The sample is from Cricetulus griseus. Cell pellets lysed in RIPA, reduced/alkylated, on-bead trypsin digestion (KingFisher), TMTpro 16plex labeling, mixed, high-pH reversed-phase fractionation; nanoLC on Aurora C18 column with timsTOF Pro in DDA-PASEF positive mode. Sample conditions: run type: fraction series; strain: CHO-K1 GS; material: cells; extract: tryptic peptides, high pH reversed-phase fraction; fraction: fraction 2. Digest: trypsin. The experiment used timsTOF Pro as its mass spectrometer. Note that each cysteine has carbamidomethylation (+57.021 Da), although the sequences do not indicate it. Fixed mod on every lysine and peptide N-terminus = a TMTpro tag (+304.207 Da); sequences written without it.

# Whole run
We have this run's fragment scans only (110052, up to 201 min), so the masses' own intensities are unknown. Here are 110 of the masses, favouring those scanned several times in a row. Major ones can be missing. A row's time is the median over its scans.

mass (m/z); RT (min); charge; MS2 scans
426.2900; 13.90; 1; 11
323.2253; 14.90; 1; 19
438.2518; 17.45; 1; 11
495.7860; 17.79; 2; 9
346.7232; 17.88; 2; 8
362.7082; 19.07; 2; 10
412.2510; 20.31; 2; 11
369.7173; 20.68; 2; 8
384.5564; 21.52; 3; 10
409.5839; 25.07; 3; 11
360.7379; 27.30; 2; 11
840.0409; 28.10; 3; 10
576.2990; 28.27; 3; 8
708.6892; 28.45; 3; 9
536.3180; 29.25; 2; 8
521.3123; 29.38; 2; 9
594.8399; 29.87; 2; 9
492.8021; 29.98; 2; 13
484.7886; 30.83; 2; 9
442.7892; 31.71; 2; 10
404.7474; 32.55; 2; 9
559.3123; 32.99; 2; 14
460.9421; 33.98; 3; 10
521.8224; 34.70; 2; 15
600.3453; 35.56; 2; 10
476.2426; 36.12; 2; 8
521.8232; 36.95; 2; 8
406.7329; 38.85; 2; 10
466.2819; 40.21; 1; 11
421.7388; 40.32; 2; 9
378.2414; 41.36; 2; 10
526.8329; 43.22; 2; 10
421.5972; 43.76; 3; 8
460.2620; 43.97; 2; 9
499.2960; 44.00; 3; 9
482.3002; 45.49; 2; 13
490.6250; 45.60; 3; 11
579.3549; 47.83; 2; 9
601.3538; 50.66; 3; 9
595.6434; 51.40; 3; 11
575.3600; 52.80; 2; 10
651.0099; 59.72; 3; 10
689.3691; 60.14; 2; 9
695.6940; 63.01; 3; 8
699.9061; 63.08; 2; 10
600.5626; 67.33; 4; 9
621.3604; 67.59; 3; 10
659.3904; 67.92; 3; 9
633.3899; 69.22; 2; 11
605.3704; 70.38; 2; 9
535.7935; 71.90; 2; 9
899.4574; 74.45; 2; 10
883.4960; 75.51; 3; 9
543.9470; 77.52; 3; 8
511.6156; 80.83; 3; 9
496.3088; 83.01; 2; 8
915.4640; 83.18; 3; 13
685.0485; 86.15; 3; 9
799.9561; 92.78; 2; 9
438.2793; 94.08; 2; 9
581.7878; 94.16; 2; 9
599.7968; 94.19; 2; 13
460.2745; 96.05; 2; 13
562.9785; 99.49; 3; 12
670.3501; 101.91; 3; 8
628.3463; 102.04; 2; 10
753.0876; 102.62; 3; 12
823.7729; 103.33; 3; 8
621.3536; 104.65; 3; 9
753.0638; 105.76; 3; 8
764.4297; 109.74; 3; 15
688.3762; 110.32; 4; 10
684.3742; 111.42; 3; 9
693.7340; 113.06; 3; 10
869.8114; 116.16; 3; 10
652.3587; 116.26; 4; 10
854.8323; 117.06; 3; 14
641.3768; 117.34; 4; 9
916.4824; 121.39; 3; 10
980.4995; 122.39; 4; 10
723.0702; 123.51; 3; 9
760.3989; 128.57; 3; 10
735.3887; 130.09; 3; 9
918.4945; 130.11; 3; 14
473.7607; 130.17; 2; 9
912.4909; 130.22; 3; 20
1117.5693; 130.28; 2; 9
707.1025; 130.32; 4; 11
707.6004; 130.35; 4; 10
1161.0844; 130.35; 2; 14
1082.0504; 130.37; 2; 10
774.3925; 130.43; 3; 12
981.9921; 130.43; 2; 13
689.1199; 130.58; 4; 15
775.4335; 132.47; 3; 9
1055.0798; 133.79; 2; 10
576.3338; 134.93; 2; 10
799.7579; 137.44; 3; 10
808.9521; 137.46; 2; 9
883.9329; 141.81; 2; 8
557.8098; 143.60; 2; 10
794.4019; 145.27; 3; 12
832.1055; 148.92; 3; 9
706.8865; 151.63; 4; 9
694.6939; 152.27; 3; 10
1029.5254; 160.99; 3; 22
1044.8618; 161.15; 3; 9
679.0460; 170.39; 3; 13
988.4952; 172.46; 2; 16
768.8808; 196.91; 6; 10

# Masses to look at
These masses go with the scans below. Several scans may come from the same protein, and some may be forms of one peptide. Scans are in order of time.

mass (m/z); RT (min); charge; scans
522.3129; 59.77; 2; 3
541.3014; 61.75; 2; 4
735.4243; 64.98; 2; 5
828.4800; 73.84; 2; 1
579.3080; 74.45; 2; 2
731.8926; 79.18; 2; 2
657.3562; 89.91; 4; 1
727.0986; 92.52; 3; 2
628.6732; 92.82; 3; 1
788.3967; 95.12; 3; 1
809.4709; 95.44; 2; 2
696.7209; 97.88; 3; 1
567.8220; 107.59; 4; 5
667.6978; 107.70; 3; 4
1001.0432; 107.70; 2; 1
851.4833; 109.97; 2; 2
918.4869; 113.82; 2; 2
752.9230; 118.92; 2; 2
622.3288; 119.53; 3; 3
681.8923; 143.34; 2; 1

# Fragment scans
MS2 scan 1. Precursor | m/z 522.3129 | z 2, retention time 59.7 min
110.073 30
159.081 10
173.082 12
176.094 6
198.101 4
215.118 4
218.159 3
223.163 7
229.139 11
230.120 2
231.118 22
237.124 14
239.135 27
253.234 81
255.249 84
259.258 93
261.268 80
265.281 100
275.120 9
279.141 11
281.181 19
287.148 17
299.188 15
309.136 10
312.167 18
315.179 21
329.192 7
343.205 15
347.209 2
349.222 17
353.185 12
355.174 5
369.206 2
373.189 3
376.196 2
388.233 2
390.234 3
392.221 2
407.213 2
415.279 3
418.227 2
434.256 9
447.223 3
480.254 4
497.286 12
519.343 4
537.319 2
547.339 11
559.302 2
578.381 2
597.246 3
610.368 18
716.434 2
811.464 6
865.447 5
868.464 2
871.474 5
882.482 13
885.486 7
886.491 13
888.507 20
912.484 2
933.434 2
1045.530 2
What each peak is: 312.17 is y3-NH3 | 329.19 is y3 | 434.26 is b1 | 480.25 is y5-NH3 | 497.29 is y5 | 519.34 is a2 | 547.34 is b2 | 610.37 is y6
Call: ELPAPGR (high)
From: Translation initiation factor eIF2B subunit delta (Eif2b4, A0A8C2MHI5)

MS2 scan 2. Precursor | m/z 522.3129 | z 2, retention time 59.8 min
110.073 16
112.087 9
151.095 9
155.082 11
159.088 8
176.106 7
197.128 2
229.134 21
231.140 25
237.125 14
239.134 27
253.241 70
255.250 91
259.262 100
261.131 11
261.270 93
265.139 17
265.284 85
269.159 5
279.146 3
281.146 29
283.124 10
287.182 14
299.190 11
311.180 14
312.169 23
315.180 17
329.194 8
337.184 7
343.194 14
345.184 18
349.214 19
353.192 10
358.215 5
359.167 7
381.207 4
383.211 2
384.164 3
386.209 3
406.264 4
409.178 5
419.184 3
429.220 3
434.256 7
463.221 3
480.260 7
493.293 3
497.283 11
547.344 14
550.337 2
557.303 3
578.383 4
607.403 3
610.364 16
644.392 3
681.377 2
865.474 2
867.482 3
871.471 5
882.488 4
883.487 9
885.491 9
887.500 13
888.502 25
The same precursor as scan 1 and at about the same time. Shared peaks include that scan's b1, b2, y3, y5 and y6.
What each peak is: 112.09 is imm(R-NH3) | 311.18 is y3-H2O | 312.17 is y3-NH3 | 329.19 is y3 | 406.26 is a1 | 434.26 is b1 | 480.26 is y5-NH3 | 497.28 is y5 | 547.34 is b2 | 610.36 is y6 | 644.39 is b3
Call: ELPAPGR (high)
From: Translation initiation factor eIF2B subunit delta (Eif2b4, A0A8C2MHI5)

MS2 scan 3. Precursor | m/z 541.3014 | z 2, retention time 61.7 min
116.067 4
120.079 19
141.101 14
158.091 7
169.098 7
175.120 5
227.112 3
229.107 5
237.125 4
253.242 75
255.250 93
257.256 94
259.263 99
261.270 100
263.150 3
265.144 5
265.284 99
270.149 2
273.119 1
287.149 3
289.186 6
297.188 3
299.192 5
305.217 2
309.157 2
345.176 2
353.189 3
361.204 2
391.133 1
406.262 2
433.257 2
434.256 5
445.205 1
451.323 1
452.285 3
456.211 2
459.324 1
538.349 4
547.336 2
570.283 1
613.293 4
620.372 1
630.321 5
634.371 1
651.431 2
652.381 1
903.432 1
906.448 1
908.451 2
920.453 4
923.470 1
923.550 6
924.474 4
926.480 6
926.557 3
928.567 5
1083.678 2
What each peak is: nothing assigned
Call: no confident match

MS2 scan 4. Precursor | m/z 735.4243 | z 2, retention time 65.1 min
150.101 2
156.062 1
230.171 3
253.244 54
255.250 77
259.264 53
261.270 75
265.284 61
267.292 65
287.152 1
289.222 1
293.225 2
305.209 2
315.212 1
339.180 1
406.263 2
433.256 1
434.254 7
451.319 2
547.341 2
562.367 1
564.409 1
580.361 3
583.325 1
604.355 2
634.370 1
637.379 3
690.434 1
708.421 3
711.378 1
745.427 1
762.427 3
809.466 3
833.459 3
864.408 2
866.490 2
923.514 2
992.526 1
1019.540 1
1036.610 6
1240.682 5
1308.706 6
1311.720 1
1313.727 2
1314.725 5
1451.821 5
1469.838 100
What each peak is: 406.26 is a1 | 434.25 is b1 | 451.32 is y1 | 547.34 is b2 | 580.36 is y2 | 604.36 is b3 | 637.38 is y3 | 708.42 is y4 | 762.43 is b5 | 809.47 is y5 | 833.46 is b6 | 866.49 is y6 | 923.51 is y7 | 1019.54 is b8 | 1036.61 is y8 | 1469.84 is parent
Call: ELGGTAGEK (high)
From: Translation initiation factor eIF2B subunit delta (Eif2b4, A0A8C2MHI5)

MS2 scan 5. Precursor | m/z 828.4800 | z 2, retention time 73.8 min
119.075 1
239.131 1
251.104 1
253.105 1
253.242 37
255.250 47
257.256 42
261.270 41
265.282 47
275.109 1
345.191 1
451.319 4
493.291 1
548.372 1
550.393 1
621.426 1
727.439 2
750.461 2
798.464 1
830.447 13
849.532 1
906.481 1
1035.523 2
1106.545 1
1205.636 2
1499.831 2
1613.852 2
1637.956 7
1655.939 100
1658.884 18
What each peak is: 451.32 is y1 | 493.29 is b2 | 550.39 is y2 | 621.43 is y3 | 750.46 is y4 | 849.53 is y5 | 906.48 is b6 | 1035.52 is b7 | 1106.55 is b8 | 1205.64 is b9 | 1655.94 is parent
Call: STANEVEAVK (high)
From: Protein disulfide-isomerase (P4HB, Q8R4U2)

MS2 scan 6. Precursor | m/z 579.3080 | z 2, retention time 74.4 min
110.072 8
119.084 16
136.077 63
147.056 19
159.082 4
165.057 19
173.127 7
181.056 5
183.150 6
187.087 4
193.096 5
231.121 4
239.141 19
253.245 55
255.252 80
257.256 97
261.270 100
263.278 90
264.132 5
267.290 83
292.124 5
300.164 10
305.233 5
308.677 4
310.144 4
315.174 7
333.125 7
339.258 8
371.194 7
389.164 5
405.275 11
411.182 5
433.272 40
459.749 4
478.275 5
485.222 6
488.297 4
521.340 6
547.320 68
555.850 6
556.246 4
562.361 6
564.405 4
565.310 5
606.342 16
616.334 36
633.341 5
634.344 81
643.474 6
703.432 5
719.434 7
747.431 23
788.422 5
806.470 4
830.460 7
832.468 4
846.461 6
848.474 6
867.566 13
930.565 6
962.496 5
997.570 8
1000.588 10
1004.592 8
What each peak is: 136.08 is imm(Y) | 310.14 is y2 | 405.28 is a1 | 411.18 is y3 | 433.27 is b1 | 547.32 is b2 | 606.34 is a3 | 616.33 is b3-H2O | 634.34 is b3 | 719.43 is a4 | 747.43 is b4 | 830.46 is b5-H2O | 848.47 is b5
Call: QNSLTQY (high)
From: Translation initiation factor eIF2B subunit delta (Eif2b4, A0A8C2MHI5)

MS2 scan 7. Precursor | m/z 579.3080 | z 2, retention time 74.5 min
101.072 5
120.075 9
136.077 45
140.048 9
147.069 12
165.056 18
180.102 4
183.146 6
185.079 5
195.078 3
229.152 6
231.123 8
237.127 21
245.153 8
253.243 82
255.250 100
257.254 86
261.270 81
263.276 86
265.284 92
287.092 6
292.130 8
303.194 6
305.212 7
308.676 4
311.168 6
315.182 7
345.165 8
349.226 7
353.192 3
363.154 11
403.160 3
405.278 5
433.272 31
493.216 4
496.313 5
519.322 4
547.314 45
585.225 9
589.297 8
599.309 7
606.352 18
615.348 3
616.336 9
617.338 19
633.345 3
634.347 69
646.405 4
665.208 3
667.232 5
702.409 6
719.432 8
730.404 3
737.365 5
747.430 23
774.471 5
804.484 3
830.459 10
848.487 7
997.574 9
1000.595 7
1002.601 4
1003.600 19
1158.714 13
Same precursor as scan 6 and at about the same time. Recurring here: scan 6's b1, b2, b3 and b4.
What each peak is: 101.07 is imm(Q) | 136.08 is imm(Y) | 292.13 is y2-H2O | 305.21 is intact tag | 405.28 is a1 | 433.27 is b1 | 519.32 is a2 | 547.31 is b2 | 606.35 is a3 | 616.34 is b3-H2O | 634.35 is b3 | 719.43 is a4 | 730.40 is b4-NH3 | 747.43 is b4
Call: QNSLTQY (high)
From: Translation initiation factor eIF2B subunit delta (Eif2b4, A0A8C2MHI5)

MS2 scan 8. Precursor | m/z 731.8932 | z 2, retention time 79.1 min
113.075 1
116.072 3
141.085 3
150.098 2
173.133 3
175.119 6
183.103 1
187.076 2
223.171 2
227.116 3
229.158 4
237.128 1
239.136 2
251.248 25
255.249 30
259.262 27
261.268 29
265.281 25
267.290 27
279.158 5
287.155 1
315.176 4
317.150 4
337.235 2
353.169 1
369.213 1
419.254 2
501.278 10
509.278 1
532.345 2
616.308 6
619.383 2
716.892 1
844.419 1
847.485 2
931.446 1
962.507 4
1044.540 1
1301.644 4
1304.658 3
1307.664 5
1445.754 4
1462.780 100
What each peak is: 175.12 is y1 | 419.25 is b1 | 501.28 is y5 | 532.35 is b2 | 616.31 is y6 | 619.38 is b3 | 844.42 is y8 | 847.49 is b5 | 931.45 is y9 | 962.51 is b6 | 1044.54 is y10 | 1462.78 is parent
Call: NISLDDASAPR (high)
From: Cold shock domain-containing protein E1 (Csde1, A0A8C2MFU6)

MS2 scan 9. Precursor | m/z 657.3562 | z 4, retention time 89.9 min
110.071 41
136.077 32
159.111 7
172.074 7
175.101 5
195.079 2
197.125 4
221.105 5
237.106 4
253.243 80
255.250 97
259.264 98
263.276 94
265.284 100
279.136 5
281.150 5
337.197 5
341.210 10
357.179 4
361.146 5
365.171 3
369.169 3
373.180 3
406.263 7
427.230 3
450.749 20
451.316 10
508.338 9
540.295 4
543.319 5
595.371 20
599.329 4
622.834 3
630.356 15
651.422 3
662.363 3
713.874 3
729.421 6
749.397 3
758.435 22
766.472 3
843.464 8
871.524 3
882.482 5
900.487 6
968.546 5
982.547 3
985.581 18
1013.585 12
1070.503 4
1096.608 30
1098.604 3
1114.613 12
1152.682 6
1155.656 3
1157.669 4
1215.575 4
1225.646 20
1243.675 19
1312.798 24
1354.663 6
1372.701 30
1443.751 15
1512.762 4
What each peak is: 110.07 is imm(H) | 136.08 is imm(Y) | 406.26 is b1 | 450.75 is b6++ | 451.32 is y1 | 508.34 is y2 | 543.32 is b2 | 595.37 is y3 | 630.36 is b3 | 713.87 is b11-NH3++ | 729.42 is b4 | 758.44 is y4 | 843.46 is b5 | 871.52 is y5 | 882.48 is b6-H2O | 900.49 is b6 | 985.58 is a7 | 1013.59 is b7 | 1096.61 is b8-H2O | 1114.61 is b8 | 1225.65 is b9-H2O | 1243.68 is b9 | 1372.70 is b10 | 1443.75 is b11 | 1512.76 is y11
Call: THSVNGITEEANPTIYSGK (very high)
From: Cold shock domain-containing protein E1 (Csde1, A0A8C2MFU6)

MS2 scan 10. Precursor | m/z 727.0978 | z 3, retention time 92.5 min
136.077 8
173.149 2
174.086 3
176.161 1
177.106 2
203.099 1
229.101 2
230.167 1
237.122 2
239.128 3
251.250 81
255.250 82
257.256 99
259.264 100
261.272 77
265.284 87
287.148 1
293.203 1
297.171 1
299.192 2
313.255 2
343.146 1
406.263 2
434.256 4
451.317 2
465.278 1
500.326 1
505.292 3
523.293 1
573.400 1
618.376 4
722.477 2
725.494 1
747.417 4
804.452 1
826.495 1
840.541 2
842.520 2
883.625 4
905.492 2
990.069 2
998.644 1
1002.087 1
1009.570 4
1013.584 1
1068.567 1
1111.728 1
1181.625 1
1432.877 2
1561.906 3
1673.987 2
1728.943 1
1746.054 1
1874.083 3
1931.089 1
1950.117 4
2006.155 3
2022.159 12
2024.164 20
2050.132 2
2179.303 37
What each peak is: 136.08 is imm(Y) | 406.26 is a1 | 434.26 is b1 | 451.32 is y1 | 505.29 is b2 | 618.38 is b3 | 747.42 is b4 | 804.45 is b5 | 883.63 is y2 | 905.49 is b6 | 998.64 is y3 | 1068.57 is b7 | 1111.73 is y4 | 1181.63 is b8 | 1432.88 is y7 | 1561.91 is y8 | 1728.94 is b10 | 1746.05 is y10
Call: EAIEGTYIDKK (high)
From: Small ribosomal subunit protein uS17 (Rps11, G3I004)

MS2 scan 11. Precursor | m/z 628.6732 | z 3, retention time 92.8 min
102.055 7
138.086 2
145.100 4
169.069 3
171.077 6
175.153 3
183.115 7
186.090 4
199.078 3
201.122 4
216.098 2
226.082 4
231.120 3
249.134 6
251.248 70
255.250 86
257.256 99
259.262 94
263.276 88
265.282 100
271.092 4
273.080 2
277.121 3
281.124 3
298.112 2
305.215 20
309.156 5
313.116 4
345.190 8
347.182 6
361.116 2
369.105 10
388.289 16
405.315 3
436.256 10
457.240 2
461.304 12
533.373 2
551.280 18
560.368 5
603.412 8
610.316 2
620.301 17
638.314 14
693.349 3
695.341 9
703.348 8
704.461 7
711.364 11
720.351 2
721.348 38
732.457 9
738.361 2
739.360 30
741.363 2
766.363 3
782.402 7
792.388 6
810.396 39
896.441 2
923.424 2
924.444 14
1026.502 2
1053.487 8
What each peak is: 102.06 is imm(E) | 305.22 is intact tag | 436.26 is b1 | 551.28 is b2 | 603.41 is y3-H2O | 610.32 is a3 | 620.30 is b3-H2O | 638.31 is b3 | 711.36 is a4 | 721.35 is b4-H2O | 732.46 is y4 | 739.36 is b4 | 782.40 is a5 | 792.39 is b5-H2O | 810.40 is b5 | 896.44 is a6 | 924.44 is b6 | 1053.49 is b7
Call: MDSTANEVE(-h2o)AVK (low)
From: Protein disulfide-isomerase (P4HB, Q8R4U2), if the peptide is right

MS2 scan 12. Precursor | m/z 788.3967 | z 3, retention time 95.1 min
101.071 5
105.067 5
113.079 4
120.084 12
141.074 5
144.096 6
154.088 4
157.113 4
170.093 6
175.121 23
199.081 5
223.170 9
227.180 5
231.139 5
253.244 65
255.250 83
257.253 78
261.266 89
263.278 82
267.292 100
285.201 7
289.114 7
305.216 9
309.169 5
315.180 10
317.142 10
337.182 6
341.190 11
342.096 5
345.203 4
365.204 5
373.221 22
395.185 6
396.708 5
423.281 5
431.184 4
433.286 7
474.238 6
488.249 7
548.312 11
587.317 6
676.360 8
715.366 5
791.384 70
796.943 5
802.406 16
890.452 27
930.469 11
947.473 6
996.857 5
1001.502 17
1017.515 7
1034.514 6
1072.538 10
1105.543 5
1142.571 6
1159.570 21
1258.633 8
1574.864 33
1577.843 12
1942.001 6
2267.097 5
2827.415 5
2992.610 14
What each peak is: 101.07 is imm(Q) | 175.12 is y1 | 305.22 is intact tag | 373.22 is y3 | 488.25 is y4 | 587.32 is y5 | 676.36 is b4 | 715.37 is y6 | 791.38 is b5 | 802.41 is y7 | 890.45 is b6 | 930.47 is y8 | 947.47 is b7 | 1001.50 is y9 | 1034.51 is b8 | 1072.54 is y10 | 1105.54 is b9 | 1159.57 is y11 | 1258.63 is y12
Call: GADQDVGSAVSAAQSQVDPTR (very high)
From: a variant or close relative of Translation initiation factor eIF2B subunit delta (Eif2b4, A0A8C2MHI5)

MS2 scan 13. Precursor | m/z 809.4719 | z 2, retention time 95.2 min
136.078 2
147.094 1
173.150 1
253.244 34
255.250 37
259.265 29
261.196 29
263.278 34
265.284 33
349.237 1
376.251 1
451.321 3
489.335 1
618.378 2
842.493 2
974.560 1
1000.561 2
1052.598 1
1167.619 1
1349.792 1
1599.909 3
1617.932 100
Against scan 10, the neutral mass is about 561.34 Da lighter. Shared peaks include scan 10's y1. Shifted by that mass: that scan's b10 to 1167.62 (b8 here), y8 to 1000.56 (y6 here).
What each peak is: 136.08 is imm(Y) | 376.25 is b1 | 451.32 is y1 | 489.34 is b2 | 618.38 is b3 | 842.49 is y4 | 1000.56 is y6 | 1052.60 is b7 | 1167.62 is b8 | 1617.93 is parent
Call: AIEGTYIDK (high)
From: Small ribosomal subunit protein uS17 (Rps11, G3I004)

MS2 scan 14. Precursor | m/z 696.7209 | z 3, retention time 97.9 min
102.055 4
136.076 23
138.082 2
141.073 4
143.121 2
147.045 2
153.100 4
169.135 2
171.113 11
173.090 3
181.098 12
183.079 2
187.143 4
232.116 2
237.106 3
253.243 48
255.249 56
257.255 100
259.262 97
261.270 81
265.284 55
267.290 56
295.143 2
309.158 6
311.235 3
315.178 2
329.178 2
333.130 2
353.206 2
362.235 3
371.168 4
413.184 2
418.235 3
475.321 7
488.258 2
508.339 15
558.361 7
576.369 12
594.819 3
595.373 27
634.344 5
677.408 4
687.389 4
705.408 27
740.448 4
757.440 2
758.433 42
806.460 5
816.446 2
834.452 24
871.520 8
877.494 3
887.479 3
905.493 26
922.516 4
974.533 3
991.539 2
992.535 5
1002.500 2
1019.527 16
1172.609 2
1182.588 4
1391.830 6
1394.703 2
Against scan 9, this peptide measures about 538.25 Da lighter. Recurring here: that scan's y2, y3, y4 and y5. Shifted by that mass: that scan's b6 to 362.24 (b1 here), b7 to 475.32 (b2 here), b8 to 576.37 (b3 here), b9 to 705.41 (b4 here), b10 to 834.45 (b5 here).
What each peak is: 102.06 is imm(E) | 136.08 is imm(Y) | 362.24 is b1 | 475.32 is b2 | 508.34 is y2 | 558.36 is b3-H2O | 576.37 is b3 | 595.37 is y3 | 687.39 is b4-H2O | 705.41 is b4 | 758.43 is y4 | 806.46 is a5 | 816.45 is b5-H2O | 834.45 is b5 | 871.52 is y5 | 877.49 is a6 | 887.48 is b6-H2O | 905.49 is b6 | 991.54 is a7 | 1002.50 is b7-NH3 | 1019.53 is b7
Call: GITEEANPTIYSGK (very high)
From: Cold shock domain-containing protein E1 (Csde1, A0A8C2MFU6)

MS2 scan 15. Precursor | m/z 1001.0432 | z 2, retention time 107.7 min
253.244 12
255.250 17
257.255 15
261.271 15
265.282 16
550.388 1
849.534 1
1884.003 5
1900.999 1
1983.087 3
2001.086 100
What each peak is: 550.39 is y2 | 849.53 is y5 | 1884.00 is b12 | 2001.09 is parent
Call: MDSTANEVEAVKV (high)
From: Protein disulfide-isomerase (P4HB, Q8R4U2)

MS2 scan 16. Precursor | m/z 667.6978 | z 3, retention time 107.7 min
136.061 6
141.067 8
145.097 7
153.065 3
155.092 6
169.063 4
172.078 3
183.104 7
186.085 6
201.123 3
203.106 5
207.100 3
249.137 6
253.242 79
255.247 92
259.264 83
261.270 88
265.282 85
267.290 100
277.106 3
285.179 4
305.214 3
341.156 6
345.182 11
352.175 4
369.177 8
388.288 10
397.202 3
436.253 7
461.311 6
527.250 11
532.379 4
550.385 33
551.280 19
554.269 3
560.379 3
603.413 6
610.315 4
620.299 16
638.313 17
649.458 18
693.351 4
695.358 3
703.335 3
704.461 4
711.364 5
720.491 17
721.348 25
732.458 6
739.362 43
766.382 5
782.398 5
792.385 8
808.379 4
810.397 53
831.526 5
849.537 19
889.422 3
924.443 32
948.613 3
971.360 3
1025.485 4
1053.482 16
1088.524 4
What each peak is: 305.21 is intact tag | 436.25 is b1 | 532.38 is y2-H2O | 550.39 is y2 | 551.28 is b2 | 603.41 is AVK internal | 610.32 is a3 | 620.30 is b3-H2O | 638.31 is b3 | 649.46 is y3 | 711.36 is a4 | 720.49 is y4 | 721.35 is b4-H2O | 732.46 is EAVK internal | 739.36 is b4 | 782.40 is a5 | 792.39 is b5-H2O | 810.40 is b5 | 831.53 is y5-H2O | 849.54 is y5 | 924.44 is b6 | 948.61 is y6 | 1025.49 is a7 | 1053.48 is b7
Call: MDSTANEVEAVKV (very high)
From: Protein disulfide-isomerase (P4HB, Q8R4U2)

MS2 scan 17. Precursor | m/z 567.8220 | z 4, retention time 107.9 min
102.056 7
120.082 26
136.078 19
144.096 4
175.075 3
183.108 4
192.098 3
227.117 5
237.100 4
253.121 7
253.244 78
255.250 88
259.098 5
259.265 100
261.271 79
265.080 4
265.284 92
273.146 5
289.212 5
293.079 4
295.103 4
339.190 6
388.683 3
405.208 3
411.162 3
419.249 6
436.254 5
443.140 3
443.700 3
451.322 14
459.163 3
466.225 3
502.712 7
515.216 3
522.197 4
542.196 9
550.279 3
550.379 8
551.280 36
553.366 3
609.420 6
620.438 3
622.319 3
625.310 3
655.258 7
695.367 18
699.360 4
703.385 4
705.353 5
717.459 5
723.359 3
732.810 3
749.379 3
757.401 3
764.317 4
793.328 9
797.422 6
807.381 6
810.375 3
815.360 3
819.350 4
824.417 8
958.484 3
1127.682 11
What each peak is: 102.06 is imm(E) | 120.08 is imm(F) | 419.25 is b1 | 451.32 is y1 | 695.37 is b3 | 807.38 is b4-NH3 | 824.42 is b4 | 1127.68 is y4
Call: NFEEVAFDEKK (high)
From: Protein disulfide-isomerase (P4HB, Q8R4U2)

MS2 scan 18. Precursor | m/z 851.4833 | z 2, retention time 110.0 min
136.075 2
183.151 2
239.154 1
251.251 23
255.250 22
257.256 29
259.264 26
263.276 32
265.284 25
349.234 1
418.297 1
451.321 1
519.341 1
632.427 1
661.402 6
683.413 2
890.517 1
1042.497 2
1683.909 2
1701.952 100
What each peak is: 418.30 is b1 | 451.32 is y1 | 519.34 is b2 | 632.43 is b3 | 683.41 is y3 | 890.52 is b5 | 1701.95 is parent
Call: ITLEEEMTK (high)
From: Protein disulfide-isomerase (P4HB, Q8R4U2)

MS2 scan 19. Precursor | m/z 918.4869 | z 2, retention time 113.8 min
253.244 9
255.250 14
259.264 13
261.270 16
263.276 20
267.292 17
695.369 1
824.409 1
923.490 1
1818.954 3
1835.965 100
What each peak is: 695.37 is b3 | 824.41 is b4 | 923.49 is b5 | 1835.97 is parent
Call: NFEEVAFDEK (high)
From: Protein disulfide-isomerase (P4HB, Q8R4U2)

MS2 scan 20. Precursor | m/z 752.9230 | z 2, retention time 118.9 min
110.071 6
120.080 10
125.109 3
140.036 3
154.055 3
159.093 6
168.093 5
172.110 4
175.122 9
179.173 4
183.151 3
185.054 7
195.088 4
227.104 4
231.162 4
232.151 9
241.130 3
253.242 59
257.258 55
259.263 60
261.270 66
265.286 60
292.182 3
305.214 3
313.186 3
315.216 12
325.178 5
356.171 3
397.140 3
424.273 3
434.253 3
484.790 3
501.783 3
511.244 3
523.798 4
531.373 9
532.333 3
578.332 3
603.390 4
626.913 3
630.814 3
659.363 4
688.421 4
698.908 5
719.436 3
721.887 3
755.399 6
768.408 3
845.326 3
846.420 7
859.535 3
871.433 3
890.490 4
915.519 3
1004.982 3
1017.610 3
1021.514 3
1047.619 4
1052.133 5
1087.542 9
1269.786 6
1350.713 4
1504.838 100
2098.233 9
What each peak is: 159.09 is imm(W) | 175.12 is y1 | 531.37 is b2 | 846.42 is y7 | 859.54 is b5 | 1087.54 is y9
Call: ILQEAWVEGR (high)
From: Translation initiation factor eIF2B subunit delta (Eif2b4, A0A8C2MHI5)

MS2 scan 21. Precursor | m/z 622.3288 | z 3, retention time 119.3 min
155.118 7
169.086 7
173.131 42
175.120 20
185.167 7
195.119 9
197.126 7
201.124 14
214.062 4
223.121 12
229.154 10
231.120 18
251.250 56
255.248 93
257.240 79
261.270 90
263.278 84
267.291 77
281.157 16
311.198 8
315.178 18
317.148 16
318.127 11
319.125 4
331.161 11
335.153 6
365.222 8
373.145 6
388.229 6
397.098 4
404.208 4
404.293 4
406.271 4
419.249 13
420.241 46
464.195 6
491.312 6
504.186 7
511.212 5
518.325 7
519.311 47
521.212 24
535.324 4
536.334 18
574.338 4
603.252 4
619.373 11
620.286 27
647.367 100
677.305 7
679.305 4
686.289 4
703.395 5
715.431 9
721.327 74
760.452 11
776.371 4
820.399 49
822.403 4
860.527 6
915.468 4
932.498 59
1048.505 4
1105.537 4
What each peak is: 175.12 is y1 | 318.13 is y2-NH3 | 335.15 is y2 | 420.24 is b1 | 464.20 is y3 | 491.31 is a2 | 504.19 is y4-NH3 | 519.31 is b2 | 521.21 is y4 | 603.25 is y5-NH3 | 619.37 is a3 | 620.29 is y5 | 647.37 is b3 | 721.33 is y6 | 760.45 is b4 | 820.40 is y7 | 915.47 is b6-NH3 | 932.50 is b6 | 1048.51 is y9 | 1105.54 is y10
Call: DVQIGDIVTVGECR (very high)
From: Small ribosomal subunit protein uS17 (Rps11, G3I004)

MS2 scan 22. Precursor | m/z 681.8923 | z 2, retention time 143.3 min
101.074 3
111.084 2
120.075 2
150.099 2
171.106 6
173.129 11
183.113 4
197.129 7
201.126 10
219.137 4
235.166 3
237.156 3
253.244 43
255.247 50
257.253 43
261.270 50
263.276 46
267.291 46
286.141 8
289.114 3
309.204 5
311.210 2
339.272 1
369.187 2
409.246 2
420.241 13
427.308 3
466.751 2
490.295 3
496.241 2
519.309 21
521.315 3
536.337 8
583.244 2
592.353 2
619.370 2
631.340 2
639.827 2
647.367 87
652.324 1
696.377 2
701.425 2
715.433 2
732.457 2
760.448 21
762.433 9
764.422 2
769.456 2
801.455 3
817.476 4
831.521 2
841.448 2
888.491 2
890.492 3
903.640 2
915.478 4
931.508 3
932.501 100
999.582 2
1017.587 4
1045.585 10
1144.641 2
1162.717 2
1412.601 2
Against scan 21, the neutral mass is about 502.19 Da lighter. The peaks in common include that scan's b1, b2, b3, b4 and b6. Shifted by that mass: that scan's y6 to 219.14 (y2 here).
What each peak is: 201.13 is y2-H2O | 219.14 is y2 | 286.14 is IGD internal | 420.24 is b1 | 519.31 is b2 | 619.37 is a3 | 647.37 is b3 | 732.46 is a4 | 760.45 is b4 | 817.48 is b5 | 915.48 is b6-NH3 | 932.50 is b6 | 1017.59 is a7 | 1045.59 is b7
Call: DVQIGDIVTV (very high)
From: Small ribosomal subunit protein uS17 (Rps11, G3I004)

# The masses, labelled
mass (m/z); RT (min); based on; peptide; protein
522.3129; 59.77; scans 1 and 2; ELPAPGR; Eif2b4
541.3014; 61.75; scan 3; unlabelled; -
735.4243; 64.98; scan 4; ELGGTAGEK; Eif2b4
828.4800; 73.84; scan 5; STANEVEAVK; P4HB
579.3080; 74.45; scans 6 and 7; QNSLTQY; Eif2b4
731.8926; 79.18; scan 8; NISLDDASAPR; Csde1
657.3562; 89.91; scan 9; THSVNGITEEANPTIYSGK; Csde1
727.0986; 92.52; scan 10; EAIEGTYIDKK; Rps11
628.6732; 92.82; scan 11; MDSTANEVE(-h2o)AVK (uncertain); P4HB, if the peptide is right
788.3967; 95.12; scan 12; GADQDVGSAVSAAQSQVDPTR; a variant or close relative of Eif2b4
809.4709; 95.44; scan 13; AIEGTYIDK; Rps11
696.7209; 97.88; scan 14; GITEEANPTIYSGK; Csde1
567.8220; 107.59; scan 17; NFEEVAFDEKK; P4HB
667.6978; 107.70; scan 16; MDSTANEVEAVKV; P4HB
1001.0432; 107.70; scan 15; MDSTANEVEAVKV; P4HB
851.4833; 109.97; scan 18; ITLEEEMTK; P4HB
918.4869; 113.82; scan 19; NFEEVAFDEK; P4HB
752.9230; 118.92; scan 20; ILQEAWVEGR; Eif2b4
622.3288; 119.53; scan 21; DVQIGDIVTVGECR; Rps11
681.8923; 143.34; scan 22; DVQIGDIVTV; Rps11

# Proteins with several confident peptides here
- Scans 1, 2, 4, 6, 7, 12 and 20: 5 peptides of Translation initiation factor eIF2B subunit delta (Eif2b4, A0A8C2MHI5) or of its close relatives.
- Scans 5, 15, 16, 17, 18 and 19: 5 peptides of Protein disulfide-isomerase (P4HB, Q8R4U2). These scans cover residues 320-328, 378-388 and 427-439 of its 509 residues. Scan 11 may belong here too.
- Scans 8, 9 and 14: 3 peptides of Cold shock domain-containing protein E1 (Csde1, A0A8C2MFU6). These scans cover residues 582-600 and 759-769 of its 798 residues.
- Scans 10, 13, 21 and 22: 4 peptides of Small ribosomal subunit protein uS17 (Rps11, G3I004). These scans cover residues 49-59 and 119-132 of its 158 residues.